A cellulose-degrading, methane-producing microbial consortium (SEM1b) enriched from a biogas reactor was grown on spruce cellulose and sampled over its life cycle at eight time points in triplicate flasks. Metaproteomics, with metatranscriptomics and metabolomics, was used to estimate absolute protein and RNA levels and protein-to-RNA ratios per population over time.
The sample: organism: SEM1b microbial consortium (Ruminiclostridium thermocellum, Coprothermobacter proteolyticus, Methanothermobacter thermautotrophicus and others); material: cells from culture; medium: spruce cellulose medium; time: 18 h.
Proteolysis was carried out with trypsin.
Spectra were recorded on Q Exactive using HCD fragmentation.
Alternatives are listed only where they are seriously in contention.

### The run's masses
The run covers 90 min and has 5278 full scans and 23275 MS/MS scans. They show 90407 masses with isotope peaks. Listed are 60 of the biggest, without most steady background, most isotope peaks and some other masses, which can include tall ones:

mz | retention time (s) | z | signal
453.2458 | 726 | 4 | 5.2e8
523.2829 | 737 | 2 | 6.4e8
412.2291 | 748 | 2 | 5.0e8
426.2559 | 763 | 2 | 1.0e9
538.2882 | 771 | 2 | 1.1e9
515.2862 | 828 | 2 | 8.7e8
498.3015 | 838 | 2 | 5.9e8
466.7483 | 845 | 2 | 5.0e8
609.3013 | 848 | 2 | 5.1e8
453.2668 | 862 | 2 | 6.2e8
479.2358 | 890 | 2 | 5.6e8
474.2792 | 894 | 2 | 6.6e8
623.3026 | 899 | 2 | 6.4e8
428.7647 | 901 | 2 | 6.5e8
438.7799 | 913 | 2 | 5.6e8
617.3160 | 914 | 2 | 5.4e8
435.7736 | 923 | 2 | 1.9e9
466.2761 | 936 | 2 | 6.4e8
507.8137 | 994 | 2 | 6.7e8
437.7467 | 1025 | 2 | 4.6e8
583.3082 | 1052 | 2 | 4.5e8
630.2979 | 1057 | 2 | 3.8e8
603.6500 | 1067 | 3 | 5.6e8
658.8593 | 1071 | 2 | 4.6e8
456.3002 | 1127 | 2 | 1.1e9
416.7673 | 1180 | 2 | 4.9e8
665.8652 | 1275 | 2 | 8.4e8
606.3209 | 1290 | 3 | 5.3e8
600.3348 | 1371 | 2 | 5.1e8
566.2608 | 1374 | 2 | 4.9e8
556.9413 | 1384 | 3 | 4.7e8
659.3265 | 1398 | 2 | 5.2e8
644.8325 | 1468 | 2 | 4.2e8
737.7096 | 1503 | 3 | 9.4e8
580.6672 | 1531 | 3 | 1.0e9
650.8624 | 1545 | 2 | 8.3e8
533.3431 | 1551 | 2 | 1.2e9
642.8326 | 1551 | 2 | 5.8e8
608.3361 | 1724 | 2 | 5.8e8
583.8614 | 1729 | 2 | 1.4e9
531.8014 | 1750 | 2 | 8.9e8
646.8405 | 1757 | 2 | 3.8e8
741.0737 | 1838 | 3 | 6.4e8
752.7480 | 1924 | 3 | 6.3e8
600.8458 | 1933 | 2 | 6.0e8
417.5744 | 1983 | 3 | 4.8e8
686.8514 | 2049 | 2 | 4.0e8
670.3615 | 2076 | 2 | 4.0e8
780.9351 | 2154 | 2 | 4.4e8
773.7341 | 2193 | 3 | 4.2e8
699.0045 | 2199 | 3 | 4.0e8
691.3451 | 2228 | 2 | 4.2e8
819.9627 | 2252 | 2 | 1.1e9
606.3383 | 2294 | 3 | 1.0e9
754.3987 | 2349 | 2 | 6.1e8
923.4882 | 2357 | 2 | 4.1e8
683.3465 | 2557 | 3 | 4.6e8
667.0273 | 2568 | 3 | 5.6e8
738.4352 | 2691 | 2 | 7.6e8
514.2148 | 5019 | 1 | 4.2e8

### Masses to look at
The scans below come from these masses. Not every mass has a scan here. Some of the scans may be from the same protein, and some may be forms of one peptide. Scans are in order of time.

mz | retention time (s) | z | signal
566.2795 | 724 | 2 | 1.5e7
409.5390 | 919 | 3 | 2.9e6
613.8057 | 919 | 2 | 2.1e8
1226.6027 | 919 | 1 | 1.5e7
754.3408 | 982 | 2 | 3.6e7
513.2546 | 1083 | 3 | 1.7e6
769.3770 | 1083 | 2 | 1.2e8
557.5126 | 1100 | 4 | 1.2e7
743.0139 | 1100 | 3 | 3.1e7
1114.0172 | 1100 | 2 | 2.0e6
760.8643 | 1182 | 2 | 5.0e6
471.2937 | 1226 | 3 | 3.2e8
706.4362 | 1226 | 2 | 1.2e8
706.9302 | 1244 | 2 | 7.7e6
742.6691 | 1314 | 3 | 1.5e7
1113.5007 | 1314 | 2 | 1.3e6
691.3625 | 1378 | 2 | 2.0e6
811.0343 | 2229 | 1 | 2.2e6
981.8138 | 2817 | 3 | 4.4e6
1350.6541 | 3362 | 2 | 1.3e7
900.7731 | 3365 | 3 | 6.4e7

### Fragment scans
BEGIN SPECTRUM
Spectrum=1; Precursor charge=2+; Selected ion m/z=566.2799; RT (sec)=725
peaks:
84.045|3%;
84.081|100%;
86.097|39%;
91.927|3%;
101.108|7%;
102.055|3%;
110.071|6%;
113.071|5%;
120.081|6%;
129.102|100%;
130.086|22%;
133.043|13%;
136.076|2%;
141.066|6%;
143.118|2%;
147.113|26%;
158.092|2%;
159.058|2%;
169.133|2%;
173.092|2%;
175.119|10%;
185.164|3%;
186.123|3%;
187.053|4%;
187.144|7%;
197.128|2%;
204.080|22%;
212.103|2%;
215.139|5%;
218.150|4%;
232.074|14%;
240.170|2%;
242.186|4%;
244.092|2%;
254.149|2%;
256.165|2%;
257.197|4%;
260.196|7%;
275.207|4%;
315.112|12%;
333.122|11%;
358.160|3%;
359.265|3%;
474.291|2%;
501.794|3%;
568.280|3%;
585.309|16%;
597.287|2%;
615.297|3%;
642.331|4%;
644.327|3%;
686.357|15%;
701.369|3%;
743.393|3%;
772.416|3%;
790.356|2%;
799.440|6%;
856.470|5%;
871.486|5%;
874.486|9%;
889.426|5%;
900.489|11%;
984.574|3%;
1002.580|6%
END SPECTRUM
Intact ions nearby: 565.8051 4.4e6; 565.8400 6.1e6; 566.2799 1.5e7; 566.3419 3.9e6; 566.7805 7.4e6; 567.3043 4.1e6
Proposed sequence: C(+57.02)ATITPNAQR
Conf.: 0.99
Protein: Isocitrate dehydrogenase [NADP] (Cthe_0285, A3DC45, Acetivibrio thermocellus)
Interpreted peaks: imm Q-NH3 = 84.045, imm L/I = 86.097, a1+ = 133.043, y1-NH3+ = 158.092, y1+ = 175.119, a2+ = 204.080, b2+ = 232.074, b3-H2O+ = 315.112, b3+ = 333.122, y5-NH3+ = 568.280, y5+ = 585.309, y6+ = 686.357, y7+ = 799.440, y8+ = 900.489
Probably co-isolated: KKGTLEDVIK [z=2] - y1+ = 147.113, b2+ = 257.197, y2+ = 260.196, y3+ = 359.265, y4+ = 474.291, b7+ = 772.416, b8+ = 871.486, y8+ = 874.486, b9+ = 984.574, y9+ = 1002.580

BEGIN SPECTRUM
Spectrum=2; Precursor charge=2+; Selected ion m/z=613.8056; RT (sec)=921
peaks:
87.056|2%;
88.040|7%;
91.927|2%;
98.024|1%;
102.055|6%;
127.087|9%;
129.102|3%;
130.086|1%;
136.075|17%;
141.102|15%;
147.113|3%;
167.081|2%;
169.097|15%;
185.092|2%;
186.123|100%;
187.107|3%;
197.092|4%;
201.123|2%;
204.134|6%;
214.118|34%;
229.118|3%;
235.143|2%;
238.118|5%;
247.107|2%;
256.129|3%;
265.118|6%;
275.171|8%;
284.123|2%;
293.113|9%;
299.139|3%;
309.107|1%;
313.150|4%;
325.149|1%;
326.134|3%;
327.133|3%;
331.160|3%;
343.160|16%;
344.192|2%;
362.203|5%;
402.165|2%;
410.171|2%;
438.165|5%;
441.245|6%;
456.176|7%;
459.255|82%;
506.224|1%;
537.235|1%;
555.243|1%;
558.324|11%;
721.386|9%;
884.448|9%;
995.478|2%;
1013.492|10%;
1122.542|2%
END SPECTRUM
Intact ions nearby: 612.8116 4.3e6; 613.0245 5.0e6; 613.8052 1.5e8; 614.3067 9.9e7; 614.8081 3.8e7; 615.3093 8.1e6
Proposed sequence: NVEYYVPSAGK
Conf.: 0.99
Protein: Isocitrate dehydrogenase [NADP] (Cthe_0285, A3DC45, Acetivibrio thermocellus)
Interpreted peaks: a1+ = 87.056, imm E = 102.055, y1-H2O+ = 129.102, y1-NH3+ = 130.086, imm Y = 136.075, y1+ = 147.113, PS-H2O internal = 167.081, PS internal = 185.092, a2+ = 186.123, y2-NH3+ = 187.107, b2-NH3+ = 197.092, VE-CO internal = 201.123, y2+ = 204.134, b2+ = 214.118, VE internal = 229.118, PSA-H2O internal = 238.118, PSA internal = 256.129, EY-CO internal = 265.118, y3+ = 275.171, EY internal = 293.113, YY-CO internal = 299.139, PSAG internal = 313.150, b3-H2O+ = 325.149, b3-NH3+ = 326.134, YY internal = 327.133, b3+ = 343.160, y4-H2O+ = 344.192, y4+ = 362.203, EYY-H2O internal = 438.165, y5-H2O+ = 441.245, EYY internal = 456.176, y5+ = 459.255, b4+ = 506.224, VEYY internal = 555.243, y6+ = 558.324, y7+ = 721.386, y8+ = 884.448, y9-H2O+ = 995.478, y9+ = 1013.492

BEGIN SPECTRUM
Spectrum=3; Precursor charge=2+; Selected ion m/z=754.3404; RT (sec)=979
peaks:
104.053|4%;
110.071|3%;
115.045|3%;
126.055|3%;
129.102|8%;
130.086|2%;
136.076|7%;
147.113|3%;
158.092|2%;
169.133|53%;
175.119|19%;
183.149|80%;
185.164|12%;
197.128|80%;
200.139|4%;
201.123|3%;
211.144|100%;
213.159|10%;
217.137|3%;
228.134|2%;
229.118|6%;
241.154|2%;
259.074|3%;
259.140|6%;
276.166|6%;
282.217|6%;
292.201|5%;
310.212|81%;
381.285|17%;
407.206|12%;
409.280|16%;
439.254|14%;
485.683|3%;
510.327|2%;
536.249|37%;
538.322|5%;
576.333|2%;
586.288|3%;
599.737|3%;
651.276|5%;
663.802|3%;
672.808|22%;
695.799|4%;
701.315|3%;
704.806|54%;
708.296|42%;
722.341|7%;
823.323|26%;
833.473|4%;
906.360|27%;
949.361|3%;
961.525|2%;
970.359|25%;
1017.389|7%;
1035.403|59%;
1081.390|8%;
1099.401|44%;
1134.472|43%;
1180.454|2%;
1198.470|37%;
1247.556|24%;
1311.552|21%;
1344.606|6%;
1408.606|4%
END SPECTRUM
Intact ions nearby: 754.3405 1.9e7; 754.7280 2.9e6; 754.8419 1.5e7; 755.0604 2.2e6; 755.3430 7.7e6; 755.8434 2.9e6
Proposed sequence: VPLVEM(+15.99)DGDEMTR
Conf.: 0.99
Protein: Isocitrate dehydrogenase [NADP] (Cthe_0285, A3DC45, Acetivibrio thermocellus)
Interpreted peaks: imm M = 104.053, y1-NH3+ = 158.092, a2+ = 169.133, y1+ = 175.119, PL-CO internal = 183.149, LV-CO internal = 185.164, b2+ = 197.128, VE-CO internal = 201.123, PL internal = 211.144, LV internal = 213.159, VE internal = 229.118, y2-NH3+ = 259.140, y2+ = 276.166, a3+ = 282.217, b3-H2O+ = 292.201, b3+ = 310.212, a4+ = 381.285, y3+ = 407.206, b4+ = 409.280, PLVE internal = 439.254, y8++ = 485.683, a5+ = 510.327, y4+ = 536.249, b5+ = 538.322, PLVEM(+15.99) internal = 586.288, y10++ = 599.737, y5+ = 651.276, y12-CH4SO++ = 672.808, y12-H2O++ = 695.799, PLVEM(+15.99)D internal = 701.315, y12++ = 704.806, y6+ = 708.296, parent-CH4SO++ = 722.341, y7+ = 823.323, y8-CH4SO+ = 906.360, y8+ = 970.359, y9-CH4SO+ = 1035.403, y9-H2O+ = 1081.390, y9+ = 1099.401, y10-CH4SO+ = 1134.472, y10-H2O+ = 1180.454, y10+ = 1198.470, y11-CH4SO+ = 1247.556, y11+ = 1311.552, y12-CH4SO+ = 1344.606, y12+ = 1408.606

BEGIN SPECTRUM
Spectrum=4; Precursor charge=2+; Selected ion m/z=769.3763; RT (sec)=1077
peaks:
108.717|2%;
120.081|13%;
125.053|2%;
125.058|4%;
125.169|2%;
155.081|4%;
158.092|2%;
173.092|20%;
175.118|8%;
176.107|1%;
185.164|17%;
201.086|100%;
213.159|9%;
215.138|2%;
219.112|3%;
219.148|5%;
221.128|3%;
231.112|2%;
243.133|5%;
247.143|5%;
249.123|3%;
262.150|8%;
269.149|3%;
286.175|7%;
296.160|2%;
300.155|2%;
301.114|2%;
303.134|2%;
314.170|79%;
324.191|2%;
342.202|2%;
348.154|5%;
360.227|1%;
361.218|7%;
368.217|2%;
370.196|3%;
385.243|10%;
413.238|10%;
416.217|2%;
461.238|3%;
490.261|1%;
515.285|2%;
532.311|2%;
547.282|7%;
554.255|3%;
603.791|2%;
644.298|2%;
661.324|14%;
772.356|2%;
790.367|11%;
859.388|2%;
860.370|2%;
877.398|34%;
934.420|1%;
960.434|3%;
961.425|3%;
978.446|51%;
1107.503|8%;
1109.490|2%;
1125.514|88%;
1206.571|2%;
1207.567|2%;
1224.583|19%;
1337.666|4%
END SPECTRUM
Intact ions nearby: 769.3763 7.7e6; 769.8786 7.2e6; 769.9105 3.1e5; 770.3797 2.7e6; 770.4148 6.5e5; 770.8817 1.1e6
Proposed sequence: AELVFTSENGEVSR
Conf.: 0.99
Protein: Isocitrate dehydrogenase [NADP] (Cthe_0285, A3DC45, Acetivibrio thermocellus)
Interpreted peaks: imm F = 120.081, y1-NH3+ = 158.092, a2+ = 173.092, y1+ = 175.118, LV-CO internal = 185.164, b2+ = 201.086, LV internal = 213.159, EL-CO internal = 215.138, VF-CO internal = 219.148, FT-CO internal = 221.128, FT-H2O internal = 231.112, EL internal = 243.133, VF internal = 247.143, FT internal = 249.123, y2+ = 262.150, a3+ = 286.175, b3-H2O+ = 296.160, ENG internal = 301.114, b3+ = 314.170, ELV-H2O internal = 324.191, ELV internal = 342.202, LVF internal = 360.227, y3+ = 361.218, a4+ = 385.243, b4+ = 413.238, y4+ = 490.261, y5+ = 547.282, y10-H2O++ = 554.255, y11-H2O++ = 603.791, y6-NH3+ = 644.298, y6+ = 661.324, y7-H2O+ = 772.356, y7+ = 790.367, y8-H2O+ = 859.388, y8-NH3+ = 860.370, y8+ = 877.398, y9-H2O+ = 960.434, y9-NH3+ = 961.425, y9+ = 978.446, y10-H2O+ = 1107.503, y10+ = 1125.514, y11-H2O+ = 1206.571, y11-H2O+ isotope = 1207.567, y11+ = 1224.583, y12+ = 1337.666

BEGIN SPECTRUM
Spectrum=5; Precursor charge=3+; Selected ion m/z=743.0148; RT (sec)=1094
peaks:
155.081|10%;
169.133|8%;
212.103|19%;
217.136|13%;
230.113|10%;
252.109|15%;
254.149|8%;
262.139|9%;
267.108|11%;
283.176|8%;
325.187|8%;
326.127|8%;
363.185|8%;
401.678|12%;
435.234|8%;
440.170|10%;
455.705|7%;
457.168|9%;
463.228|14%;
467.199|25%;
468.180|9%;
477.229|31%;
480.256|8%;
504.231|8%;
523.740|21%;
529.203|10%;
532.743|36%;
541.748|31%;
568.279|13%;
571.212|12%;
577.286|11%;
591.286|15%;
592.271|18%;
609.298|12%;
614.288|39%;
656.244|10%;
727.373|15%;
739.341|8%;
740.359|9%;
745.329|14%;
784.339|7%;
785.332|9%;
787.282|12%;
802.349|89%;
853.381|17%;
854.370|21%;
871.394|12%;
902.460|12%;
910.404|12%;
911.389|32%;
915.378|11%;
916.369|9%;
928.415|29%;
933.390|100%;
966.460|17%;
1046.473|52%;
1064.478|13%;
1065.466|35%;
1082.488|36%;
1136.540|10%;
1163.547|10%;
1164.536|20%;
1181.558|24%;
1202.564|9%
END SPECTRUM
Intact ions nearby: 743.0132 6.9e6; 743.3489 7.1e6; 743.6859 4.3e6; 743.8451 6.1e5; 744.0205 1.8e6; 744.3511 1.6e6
Proposed sequence: QTIHEFDGPGVIMGMHNTDK
Conf.: 0.99
Protein: Isocitrate dehydrogenase [NADP] (Cthe_0285, A3DC45, Acetivibrio thermocellus)
Interpreted peaks: GP internal = 155.081, b2-H2O+ = 212.103, b2+ = 230.113, HN internal = 252.109, PGV internal = 254.149, y2+ = 262.139, HE internal = 267.108, b3-H2O+ = 325.187, GMH internal = 326.127, y3+ = 363.185, y7++ = 401.678, GMHN internal = 440.170, b8-H2O++ = 455.705, MGMH internal = 457.168, b4-NH3+ = 463.228, y8++ = 467.199, HNTD internal = 468.180, y4+ = 477.229, b4+ = 480.256, b9-H2O++ = 504.231, y9++ = 523.740, HEFD internal = 529.203, b10-H2O++ = 532.743, b10++ = 541.748, b11++ = 591.286, b5-NH3+ = 592.271, b5+ = 609.298, y5+ = 614.288, b6-NH3+ = 739.341, y6+ = 745.329, y7-H2O+ = 784.339, y7+ = 802.349, b7-H2O+ = 853.381, b7-NH3+ = 854.370, b7+ = 871.394, b8-H2O+ = 910.404, b8-NH3+ = 911.389, y8-H2O+ = 915.378, y8-NH3+ = 916.369, b8+ = 928.415, y8+ = 933.390, y9+ = 1046.473, b10-H2O+ = 1064.478, b10-NH3+ = 1065.466, b10+ = 1082.488, b11-H2O+ = 1163.547, b11-NH3+ = 1164.536, b11+ = 1181.558, y11+ = 1202.564

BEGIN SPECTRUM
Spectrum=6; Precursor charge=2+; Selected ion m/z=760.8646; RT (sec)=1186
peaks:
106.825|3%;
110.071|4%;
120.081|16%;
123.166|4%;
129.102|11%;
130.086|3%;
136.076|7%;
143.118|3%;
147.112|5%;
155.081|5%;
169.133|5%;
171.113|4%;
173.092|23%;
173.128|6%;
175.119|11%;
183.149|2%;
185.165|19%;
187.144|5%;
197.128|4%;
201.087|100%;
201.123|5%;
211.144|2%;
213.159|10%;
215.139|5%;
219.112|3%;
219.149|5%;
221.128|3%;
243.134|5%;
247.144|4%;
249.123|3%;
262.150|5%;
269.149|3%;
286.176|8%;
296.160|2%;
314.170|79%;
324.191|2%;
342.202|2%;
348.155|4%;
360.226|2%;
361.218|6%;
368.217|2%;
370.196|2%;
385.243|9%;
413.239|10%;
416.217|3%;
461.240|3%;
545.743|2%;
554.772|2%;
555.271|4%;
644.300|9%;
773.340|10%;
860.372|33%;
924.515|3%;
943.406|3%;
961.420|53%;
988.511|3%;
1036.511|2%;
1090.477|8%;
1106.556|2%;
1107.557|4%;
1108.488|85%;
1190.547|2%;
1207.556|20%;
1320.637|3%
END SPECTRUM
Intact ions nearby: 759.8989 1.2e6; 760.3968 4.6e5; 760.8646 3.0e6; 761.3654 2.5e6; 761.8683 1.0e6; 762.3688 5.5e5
Compared with scan 4, the neutral mass is about 17.02 Da lighter. Recurring here: that scan's b2+, b3+, b4+, y1+, y2+ and y3+. Shifted by that mass: that scan's y6+ to 644.300, y7+ to 773.340, y8+ to 860.372, y9+ to 961.420, y10+ to 1108.488.
Proposed sequence: AELVFTSEN(-17.03)GEVSR
Conf.: 0.70
Protein: Isocitrate dehydrogenase [NADP] (Cthe_0285, A3DC45, Acetivibrio thermocellus), if the peptide is right
Interpreted peaks: imm F = 120.081, a2+ = 173.092, y1+ = 175.119, LV-CO internal = 185.165, b2+ = 201.087, LV internal = 213.159, EL-CO internal = 215.139, VF-CO internal = 219.149, FT-CO internal = 221.128, EL internal = 243.134, VF internal = 247.144, FT internal = 249.123, y2+ = 262.150, a3+ = 286.176, b3-H2O+ = 296.160, b3+ = 314.170, ELV-H2O internal = 324.191, ELV internal = 342.202, LVF internal = 360.226, y3+ = 361.218, a4+ = 385.243, b4+ = 413.239, y10-H2O++ = 545.743, y6+ = 644.300, y7+ = 773.340, y8+ = 860.372, y9-H2O+ = 943.406, y9+ = 961.420, y10-H2O+ = 1090.477, y10+ = 1108.488, y11+ = 1207.556, y12+ = 1320.637

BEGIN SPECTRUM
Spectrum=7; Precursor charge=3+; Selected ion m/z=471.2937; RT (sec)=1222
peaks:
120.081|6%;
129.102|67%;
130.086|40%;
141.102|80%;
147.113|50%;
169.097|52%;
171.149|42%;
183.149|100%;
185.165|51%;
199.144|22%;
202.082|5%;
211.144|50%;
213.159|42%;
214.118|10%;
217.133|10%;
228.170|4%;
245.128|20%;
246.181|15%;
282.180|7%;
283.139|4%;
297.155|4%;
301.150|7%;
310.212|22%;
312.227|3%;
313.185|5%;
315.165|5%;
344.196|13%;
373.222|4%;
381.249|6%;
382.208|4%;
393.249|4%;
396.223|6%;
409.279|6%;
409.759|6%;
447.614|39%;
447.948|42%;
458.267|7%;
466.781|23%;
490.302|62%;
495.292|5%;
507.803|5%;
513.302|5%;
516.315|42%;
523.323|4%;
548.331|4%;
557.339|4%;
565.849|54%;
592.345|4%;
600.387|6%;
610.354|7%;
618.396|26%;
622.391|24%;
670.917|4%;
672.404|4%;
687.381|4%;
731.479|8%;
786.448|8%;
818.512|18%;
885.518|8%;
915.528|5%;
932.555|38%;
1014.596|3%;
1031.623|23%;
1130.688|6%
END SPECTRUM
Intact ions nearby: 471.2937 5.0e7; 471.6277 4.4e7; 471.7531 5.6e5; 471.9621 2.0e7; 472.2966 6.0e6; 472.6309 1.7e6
Proposed sequence: APIVVNSIKPFVK
Conf.: 0.99
Protein: Isocitrate dehydrogenase [NADP] (Cthe_0285, A3DC45, Acetivibrio thermocellus)
Interpreted peaks: imm F = 120.081, y1-H2O+ = 129.102, y1-NH3+ = 130.086, a2+ = 141.102, y1+ = 147.113, b2+ = 169.097, VV-CO internal = 171.149, PI-CO internal = 183.149, IV-CO internal = 185.165, VV internal = 199.144, NS internal = 202.082, PI internal = 211.144, IV internal = 213.159, VN internal = 214.118, PF-CO internal = 217.133, y2-H2O+ = 228.170, PF internal = 245.128, y2+ = 246.181, b3+ = 282.180, VNS-H2O internal = 283.139, NSI-H2O internal = 297.155, VNS internal = 301.150, PIV internal = 310.212, IVV internal = 312.227, VVN internal = 313.185, NSI internal = 315.165, PFV internal = 344.196, KPF internal = 373.222, b4+ = 381.249, y3+ = 393.249, PIVV internal = 409.279, y7++ = 409.759, y12+++ = 447.614, y12+++ isotope = 447.948, y8-NH3++ = 458.267, y8++ = 466.781, y4+ = 490.302, y9-NH3++ = 507.803, y9++ = 516.315, PIVVN internal = 523.323, y10-NH3++ = 557.339, y10++ = 565.849, PIVVNS internal = 610.354, y5+ = 618.396, y11++ = 622.391, y12++ = 670.917, y6+ = 731.479, y7+ = 818.512, y8-NH3+ = 915.528, y8+ = 932.555, y9-NH3+ = 1014.596, y9+ = 1031.623, y10+ = 1130.688

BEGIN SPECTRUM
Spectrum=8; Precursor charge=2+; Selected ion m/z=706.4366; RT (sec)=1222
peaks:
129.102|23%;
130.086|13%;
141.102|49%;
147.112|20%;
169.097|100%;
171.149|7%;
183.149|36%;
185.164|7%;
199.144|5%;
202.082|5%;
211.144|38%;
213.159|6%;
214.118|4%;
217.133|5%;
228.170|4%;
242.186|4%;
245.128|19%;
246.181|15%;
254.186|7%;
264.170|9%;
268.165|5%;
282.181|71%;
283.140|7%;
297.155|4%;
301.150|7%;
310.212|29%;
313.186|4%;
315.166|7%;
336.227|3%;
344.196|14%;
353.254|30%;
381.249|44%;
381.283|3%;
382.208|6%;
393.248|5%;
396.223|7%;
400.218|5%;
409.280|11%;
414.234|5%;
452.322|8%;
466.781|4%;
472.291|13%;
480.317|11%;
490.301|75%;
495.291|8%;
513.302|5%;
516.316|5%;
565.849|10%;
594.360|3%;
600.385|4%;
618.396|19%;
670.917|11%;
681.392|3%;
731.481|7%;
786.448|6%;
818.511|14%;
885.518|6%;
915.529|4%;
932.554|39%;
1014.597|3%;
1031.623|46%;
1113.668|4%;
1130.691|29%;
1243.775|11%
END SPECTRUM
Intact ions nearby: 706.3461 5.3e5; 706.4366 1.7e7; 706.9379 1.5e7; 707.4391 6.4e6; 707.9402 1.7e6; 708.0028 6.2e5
Same neutral mass as scan 7, in a different charge state and at about the same time. Recurring here: scan 7's y7+, y8+, y8++, y9+, y9++, y10+, y10++ and y12++.
Proposed sequence: APIVVNSIKPFVK
Conf.: 0.99
Protein: Isocitrate dehydrogenase [NADP] (Cthe_0285, A3DC45, Acetivibrio thermocellus)
Interpreted peaks: y1-H2O+ = 129.102, y1-NH3+ = 130.086, a2+ = 141.102, y1+ = 147.112, b2+ = 169.097, VV-CO internal = 171.149, PI-CO internal = 183.149, IV-CO internal = 185.164, VV internal = 199.144, NS internal = 202.082, PI internal = 211.144, IV internal = 213.159, VN internal = 214.118, PF-CO internal = 217.133, y2-H2O+ = 228.170, IK internal = 242.186, PF internal = 245.128, y2+ = 246.181, a3+ = 254.186, b3-H2O+ = 264.170, b3+ = 282.181, VNS-H2O internal = 283.140, NSI-H2O internal = 297.155, VNS internal = 301.150, PIV internal = 310.212, VVN internal = 313.186, NSI internal = 315.166, PFV internal = 344.196, a4+ = 353.254, b4+ = 381.249, y3+ = 393.248, VVNS internal = 400.218, PIVV internal = 409.280, VNSI internal = 414.234, a5+ = 452.322, y8++ = 466.781, y4-H2O+ = 472.291, b5+ = 480.317, y4+ = 490.301, y9++ = 516.316, y10++ = 565.849, b6+ = 594.360, y5+ = 618.396, y12++ = 670.917, b7+ = 681.392, y6+ = 731.481, y7+ = 818.511, y8-NH3+ = 915.529, y8+ = 932.554, y9-NH3+ = 1014.597, y9+ = 1031.623, y10-NH3+ = 1113.668, y10+ = 1130.691, y11+ = 1243.775

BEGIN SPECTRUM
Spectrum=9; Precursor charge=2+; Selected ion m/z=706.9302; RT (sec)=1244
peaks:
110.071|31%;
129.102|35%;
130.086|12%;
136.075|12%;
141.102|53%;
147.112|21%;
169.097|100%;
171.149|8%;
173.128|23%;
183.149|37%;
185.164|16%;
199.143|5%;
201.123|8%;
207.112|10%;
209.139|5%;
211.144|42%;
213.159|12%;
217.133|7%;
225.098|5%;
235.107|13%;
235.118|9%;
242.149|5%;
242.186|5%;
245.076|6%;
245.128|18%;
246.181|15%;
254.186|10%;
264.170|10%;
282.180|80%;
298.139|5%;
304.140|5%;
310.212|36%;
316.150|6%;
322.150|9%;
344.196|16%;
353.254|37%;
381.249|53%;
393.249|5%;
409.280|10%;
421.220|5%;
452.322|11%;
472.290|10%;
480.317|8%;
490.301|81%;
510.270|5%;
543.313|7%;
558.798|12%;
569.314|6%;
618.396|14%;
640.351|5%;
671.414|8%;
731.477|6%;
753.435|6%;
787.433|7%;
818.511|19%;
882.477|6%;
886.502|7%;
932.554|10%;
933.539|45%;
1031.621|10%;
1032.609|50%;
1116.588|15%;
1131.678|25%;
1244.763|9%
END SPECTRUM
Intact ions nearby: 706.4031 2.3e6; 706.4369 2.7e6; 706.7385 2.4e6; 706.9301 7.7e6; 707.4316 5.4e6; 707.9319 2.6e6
Compared with scan 7, the neutral mass is about 0.99 Da heavier. Recurring here: scan 7's b4+, y1+, y2+, y3+, y4+, y5+, y6+ and y7+. Shifted by that mass, divided by the ion's charge: that scan's y8+ to 933.539, y9+ to 1032.609, y10+ to 1131.678, y12++ to 671.414.
Proposed sequence: APIVVN(+0.98)SIKPFVK
Conf.: 0.99
Protein: Isocitrate dehydrogenase [NADP] (Cthe_0285, A3DC45, Acetivibrio thermocellus)
Interpreted peaks: y1-H2O+ = 129.102, y1-NH3+ = 130.086, a2+ = 141.102, y1+ = 147.112, b2+ = 169.097, VV-CO internal = 171.149, SI-CO internal = 173.128, PI-CO internal = 183.149, IV-CO internal = 185.164, VV internal = 199.143, SI internal = 201.123, PI internal = 211.144, IV internal = 213.159, PF-CO internal = 217.133, IK internal = 242.186, PF internal = 245.128, y2+ = 246.181, a3+ = 254.186, b3-H2O+ = 264.170, b3+ = 282.180, N(+0.98)SI-H2O internal = 298.139, PIV internal = 310.212, N(+0.98)SI internal = 316.150, PFV internal = 344.196, a4+ = 353.254, b4+ = 381.249, y3+ = 393.249, PIVV internal = 409.280, a5+ = 452.322, y4-H2O+ = 472.290, b5+ = 480.317, y4+ = 490.301, y5+ = 618.396, y12++ = 671.414, y6+ = 731.477, y7+ = 818.511, y8+ = 933.539, y9+ = 1032.609, y10+ = 1131.678, y11+ = 1244.763

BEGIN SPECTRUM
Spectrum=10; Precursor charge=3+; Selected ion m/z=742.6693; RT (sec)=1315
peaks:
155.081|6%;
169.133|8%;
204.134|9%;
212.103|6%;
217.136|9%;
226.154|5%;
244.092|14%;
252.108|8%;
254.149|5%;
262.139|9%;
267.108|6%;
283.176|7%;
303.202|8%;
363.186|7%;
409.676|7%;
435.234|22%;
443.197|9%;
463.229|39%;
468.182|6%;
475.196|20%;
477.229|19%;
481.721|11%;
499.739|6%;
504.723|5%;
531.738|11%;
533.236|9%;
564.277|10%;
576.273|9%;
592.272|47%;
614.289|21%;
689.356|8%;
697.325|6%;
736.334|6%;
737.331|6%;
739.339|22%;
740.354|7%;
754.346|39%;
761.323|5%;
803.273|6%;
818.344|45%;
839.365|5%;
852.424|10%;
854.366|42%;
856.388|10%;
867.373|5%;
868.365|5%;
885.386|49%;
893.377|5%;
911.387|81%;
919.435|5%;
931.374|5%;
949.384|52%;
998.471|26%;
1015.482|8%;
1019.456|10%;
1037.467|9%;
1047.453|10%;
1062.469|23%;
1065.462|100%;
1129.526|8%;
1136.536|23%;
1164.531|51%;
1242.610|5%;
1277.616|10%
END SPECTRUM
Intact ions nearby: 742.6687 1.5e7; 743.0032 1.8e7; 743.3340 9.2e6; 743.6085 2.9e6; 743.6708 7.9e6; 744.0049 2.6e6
Against scan 5, the neutral mass is about 1.04 Da lighter. Shared peaks include that scan's y2+, y3+, y4+ and y5+.
Proposed sequence: (-17.03)-QTIHEFDGPGVIMGM(+15.99)HNTDK
Conf.: 0.99
Protein: Isocitrate dehydrogenase [NADP] (Cthe_0285, A3DC45, Acetivibrio thermocellus)
Interpreted peaks: GP internal = 155.081, GPG internal = 212.103, HN internal = 252.108, PGV internal = 254.149, y2+ = 262.139, HE internal = 267.108, y3+ = 363.186, y7++ = 409.676, a4+ = 435.234, y8-CH4SO++ = 443.197, b4+ = 463.229, HNTD internal = 468.182, y8++ = 475.196, y4+ = 477.229, y9-CH4SO++ = 499.739, b9++ = 504.723, y9++ = 531.738, b10++ = 533.236, a5+ = 564.277, b5+ = 592.272, y5+ = 614.289, y6-CH4SO+ = 697.325, b6+ = 739.339, y7-CH4SO+ = 754.346, y6+ = 761.323, y7+ = 818.344, b7+ = 854.366, y8-CH4SO+ = 885.386, b8-H2O+ = 893.377, b8+ = 911.387, y8-H2O+ = 931.374, y8+ = 949.384, y9-CH4SO+ = 998.471, a10+ = 1037.467, b10-H2O+ = 1047.453, y9+ = 1062.469, b10+ = 1065.462, a11+ = 1136.536, b11+ = 1164.531, b12+ = 1277.616

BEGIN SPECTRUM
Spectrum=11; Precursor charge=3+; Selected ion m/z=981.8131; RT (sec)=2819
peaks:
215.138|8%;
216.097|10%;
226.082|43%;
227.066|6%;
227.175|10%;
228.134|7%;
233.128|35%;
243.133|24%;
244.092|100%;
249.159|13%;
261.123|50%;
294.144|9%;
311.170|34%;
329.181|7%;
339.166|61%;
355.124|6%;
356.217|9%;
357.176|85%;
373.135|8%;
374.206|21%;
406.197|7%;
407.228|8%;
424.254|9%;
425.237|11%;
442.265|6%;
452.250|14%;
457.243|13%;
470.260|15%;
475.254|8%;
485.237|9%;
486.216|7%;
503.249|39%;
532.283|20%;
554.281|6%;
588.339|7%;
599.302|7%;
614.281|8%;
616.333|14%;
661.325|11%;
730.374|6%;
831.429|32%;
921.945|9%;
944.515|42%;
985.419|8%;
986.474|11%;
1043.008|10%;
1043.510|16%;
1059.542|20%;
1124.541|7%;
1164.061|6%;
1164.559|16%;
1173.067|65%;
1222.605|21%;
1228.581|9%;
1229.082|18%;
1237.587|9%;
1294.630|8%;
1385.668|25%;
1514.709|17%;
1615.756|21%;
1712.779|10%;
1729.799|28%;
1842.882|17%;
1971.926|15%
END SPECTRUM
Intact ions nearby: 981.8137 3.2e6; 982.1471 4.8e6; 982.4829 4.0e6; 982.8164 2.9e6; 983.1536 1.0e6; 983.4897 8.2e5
Proposed sequence: ENLLEPYIELNTEYYDLGLENRDK
Conf.: 0.99
Protein: Isocitrate dehydrogenase [NADP] (Cthe_0285, A3DC45, Acetivibrio thermocellus)
Interpreted peaks: LE-CO internal = 215.138, a2+ = 216.097, b2-H2O+ = 226.082, b2-NH3+ = 227.066, LL internal = 227.175, NL internal = 228.134, PY-CO internal = 233.128, LE internal = 243.133, b2+ = 244.092, PY internal = 261.123, a3+ = 329.181, b3-H2O+ = 339.166, LLE internal = 356.217, b3+ = 357.176, PYI internal = 374.206, YIE internal = 406.197, a4+ = 442.265, b4-H2O+ = 452.250, b4+ = 470.260, LEPY internal = 503.249, y4+ = 532.283, b5+ = 599.302, PYIEL internal = 616.333, y5+ = 661.325, PYIELN internal = 730.374, y7+ = 831.429, y15++ = 921.945, y8+ = 944.515, y16++ = 986.474, y17++ = 1043.008, y17++ isotope = 1043.510, y9+ = 1059.542, y18++ = 1124.541, y19-H2O++ = 1164.061, y19-NH3++ = 1164.559, y19++ = 1173.067, y10+ = 1222.605, y20-H2O++ = 1228.581, y20-NH3++ = 1229.082, y20++ = 1237.587, y11+ = 1385.668, y12+ = 1514.709, y13+ = 1615.756, y14-NH3+ = 1712.779, y14+ = 1729.799, y15+ = 1842.882, y16+ = 1971.926

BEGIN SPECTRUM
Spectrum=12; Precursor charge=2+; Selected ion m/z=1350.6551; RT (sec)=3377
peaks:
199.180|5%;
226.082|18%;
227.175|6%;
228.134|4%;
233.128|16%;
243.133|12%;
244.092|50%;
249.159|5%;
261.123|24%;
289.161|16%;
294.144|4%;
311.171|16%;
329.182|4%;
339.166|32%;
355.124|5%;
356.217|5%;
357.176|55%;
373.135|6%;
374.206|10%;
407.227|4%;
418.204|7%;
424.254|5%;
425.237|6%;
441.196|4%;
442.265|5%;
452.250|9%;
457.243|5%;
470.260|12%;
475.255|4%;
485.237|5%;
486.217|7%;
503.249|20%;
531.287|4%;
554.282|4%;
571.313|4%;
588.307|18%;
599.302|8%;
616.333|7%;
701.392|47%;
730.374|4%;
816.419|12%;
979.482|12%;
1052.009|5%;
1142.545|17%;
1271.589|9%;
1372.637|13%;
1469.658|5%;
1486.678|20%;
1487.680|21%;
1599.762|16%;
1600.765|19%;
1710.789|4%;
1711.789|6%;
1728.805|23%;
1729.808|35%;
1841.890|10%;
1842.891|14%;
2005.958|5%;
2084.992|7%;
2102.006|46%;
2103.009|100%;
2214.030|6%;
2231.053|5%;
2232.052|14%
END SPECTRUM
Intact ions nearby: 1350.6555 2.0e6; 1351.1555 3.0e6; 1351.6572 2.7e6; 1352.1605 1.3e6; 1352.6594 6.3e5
Against scan 11, this peptide measures about 243.12 Da lighter. Shared peaks include scan 11's b2+, b3+, b4+ and b5+. Shifted by that mass: that scan's y4+ to 289.161 (y2+ here), y5+ to 418.204 (y3+ here), y7+ to 588.307 (y5+ here), y8+ to 701.392 (y6+ here), y9+ to 816.419 (y7+ here).
Proposed sequence: ENLLEPYIELNTEYYDLGLENR
Conf.: 0.99
Protein: Isocitrate dehydrogenase [NADP] (Cthe_0285, A3DC45, Acetivibrio thermocellus)
Interpreted peaks: LL-CO internal = 199.180, b2-H2O+ = 226.082, LL internal = 227.175, NL internal = 228.134, PY-CO internal = 233.128, LE internal = 243.133, b2+ = 244.092, PY internal = 261.123, y2+ = 289.161, a3+ = 329.182, b3-H2O+ = 339.166, LLE internal = 356.217, b3+ = 357.176, PYI internal = 374.206, y3+ = 418.204, a4+ = 442.265, b4-H2O+ = 452.250, b4+ = 470.260, LEPY internal = 503.249, y4+ = 531.287, y5+ = 588.307, b5+ = 599.302, PYIEL internal = 616.333, y6+ = 701.392, PYIELN internal = 730.374, y7+ = 816.419, y8+ = 979.482, y9+ = 1142.545, y10+ = 1271.589, y11+ = 1372.637, y12-NH3+ = 1469.658, y12+ = 1486.678, y12+ isotope = 1487.680, y13+ = 1599.762, y13+ isotope = 1600.765, y14-H2O+ = 1710.789, y14-NH3+ = 1711.789, y14+ = 1728.805, y14+ isotope = 1729.808, y15+ = 1841.890, y15+ isotope = 1842.891, y17-NH3+ = 2084.992, y17+ = 2102.006, y17+ isotope = 2103.009, y18-NH3+ = 2214.030, y18+ = 2231.053, y18+ isotope = 2232.052

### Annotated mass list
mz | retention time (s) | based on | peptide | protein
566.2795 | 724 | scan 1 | C(+57.02)ATITPNAQR | Isocitrate dehydrogenase [NADP] (A3DC45)
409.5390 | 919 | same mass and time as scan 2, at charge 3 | NVEYYVPSAGK | Isocitrate dehydrogenase [NADP] (A3DC45)
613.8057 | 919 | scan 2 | NVEYYVPSAGK | Isocitrate dehydrogenase [NADP] (A3DC45)
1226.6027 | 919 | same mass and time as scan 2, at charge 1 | NVEYYVPSAGK | Isocitrate dehydrogenase [NADP] (A3DC45)
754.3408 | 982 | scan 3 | VPLVEM(+15.99)DGDEMTR | Isocitrate dehydrogenase [NADP] (A3DC45)
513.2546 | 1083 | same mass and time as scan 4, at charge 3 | AELVFTSENGEVSR | Isocitrate dehydrogenase [NADP] (A3DC45)
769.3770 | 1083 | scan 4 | AELVFTSENGEVSR | Isocitrate dehydrogenase [NADP] (A3DC45)
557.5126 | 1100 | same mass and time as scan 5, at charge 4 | QTIHEFDGPGVIMGMHNTDK | Isocitrate dehydrogenase [NADP] (A3DC45)
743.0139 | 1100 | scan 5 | QTIHEFDGPGVIMGMHNTDK | Isocitrate dehydrogenase [NADP] (A3DC45)
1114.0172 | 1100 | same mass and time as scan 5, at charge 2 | QTIHEFDGPGVIMGMHNTDK | Isocitrate dehydrogenase [NADP] (A3DC45)
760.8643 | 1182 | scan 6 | AELVFTSEN(-17.03)GEVSR (uncertain) | Isocitrate dehydrogenase [NADP] (A3DC45), if the peptide is right
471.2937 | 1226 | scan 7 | APIVVNSIKPFVK | Isocitrate dehydrogenase [NADP] (A3DC45)
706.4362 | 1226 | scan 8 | APIVVNSIKPFVK | Isocitrate dehydrogenase [NADP] (A3DC45)
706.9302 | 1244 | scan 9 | APIVVN(+0.98)SIKPFVK | Isocitrate dehydrogenase [NADP] (A3DC45)
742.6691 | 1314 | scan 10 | (-17.03)-QTIHEFDGPGVIMGM(+15.99)HNTDK | Isocitrate dehydrogenase [NADP] (A3DC45)
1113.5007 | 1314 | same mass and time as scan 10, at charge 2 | (-17.03)-QTIHEFDGPGVIMGM(+15.99)HNTDK | Isocitrate dehydrogenase [NADP] (A3DC45)
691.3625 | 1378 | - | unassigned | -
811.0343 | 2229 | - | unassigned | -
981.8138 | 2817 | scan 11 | ENLLEPYIELNTEYYDLGLENRDK | Isocitrate dehydrogenase [NADP] (A3DC45)
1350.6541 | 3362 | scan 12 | ENLLEPYIELNTEYYDLGLENR | Isocitrate dehydrogenase [NADP] (A3DC45)
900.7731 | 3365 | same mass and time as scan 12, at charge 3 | ENLLEPYIELNTEYYDLGLENR | Isocitrate dehydrogenase [NADP] (A3DC45)

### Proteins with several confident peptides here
- Scans 1, 2, 3, 4, 5, 7, 8, 9, 10, 11 and 12: 8 peptides of Isocitrate dehydrogenase [NADP] (Cthe_0285, A3DC45, Acetivibrio thermocellus). These scans cover residues 8-20, 28-51, 73-82, 110-122 and 141-185 of its 402 residues. Scan 6 may belong here too.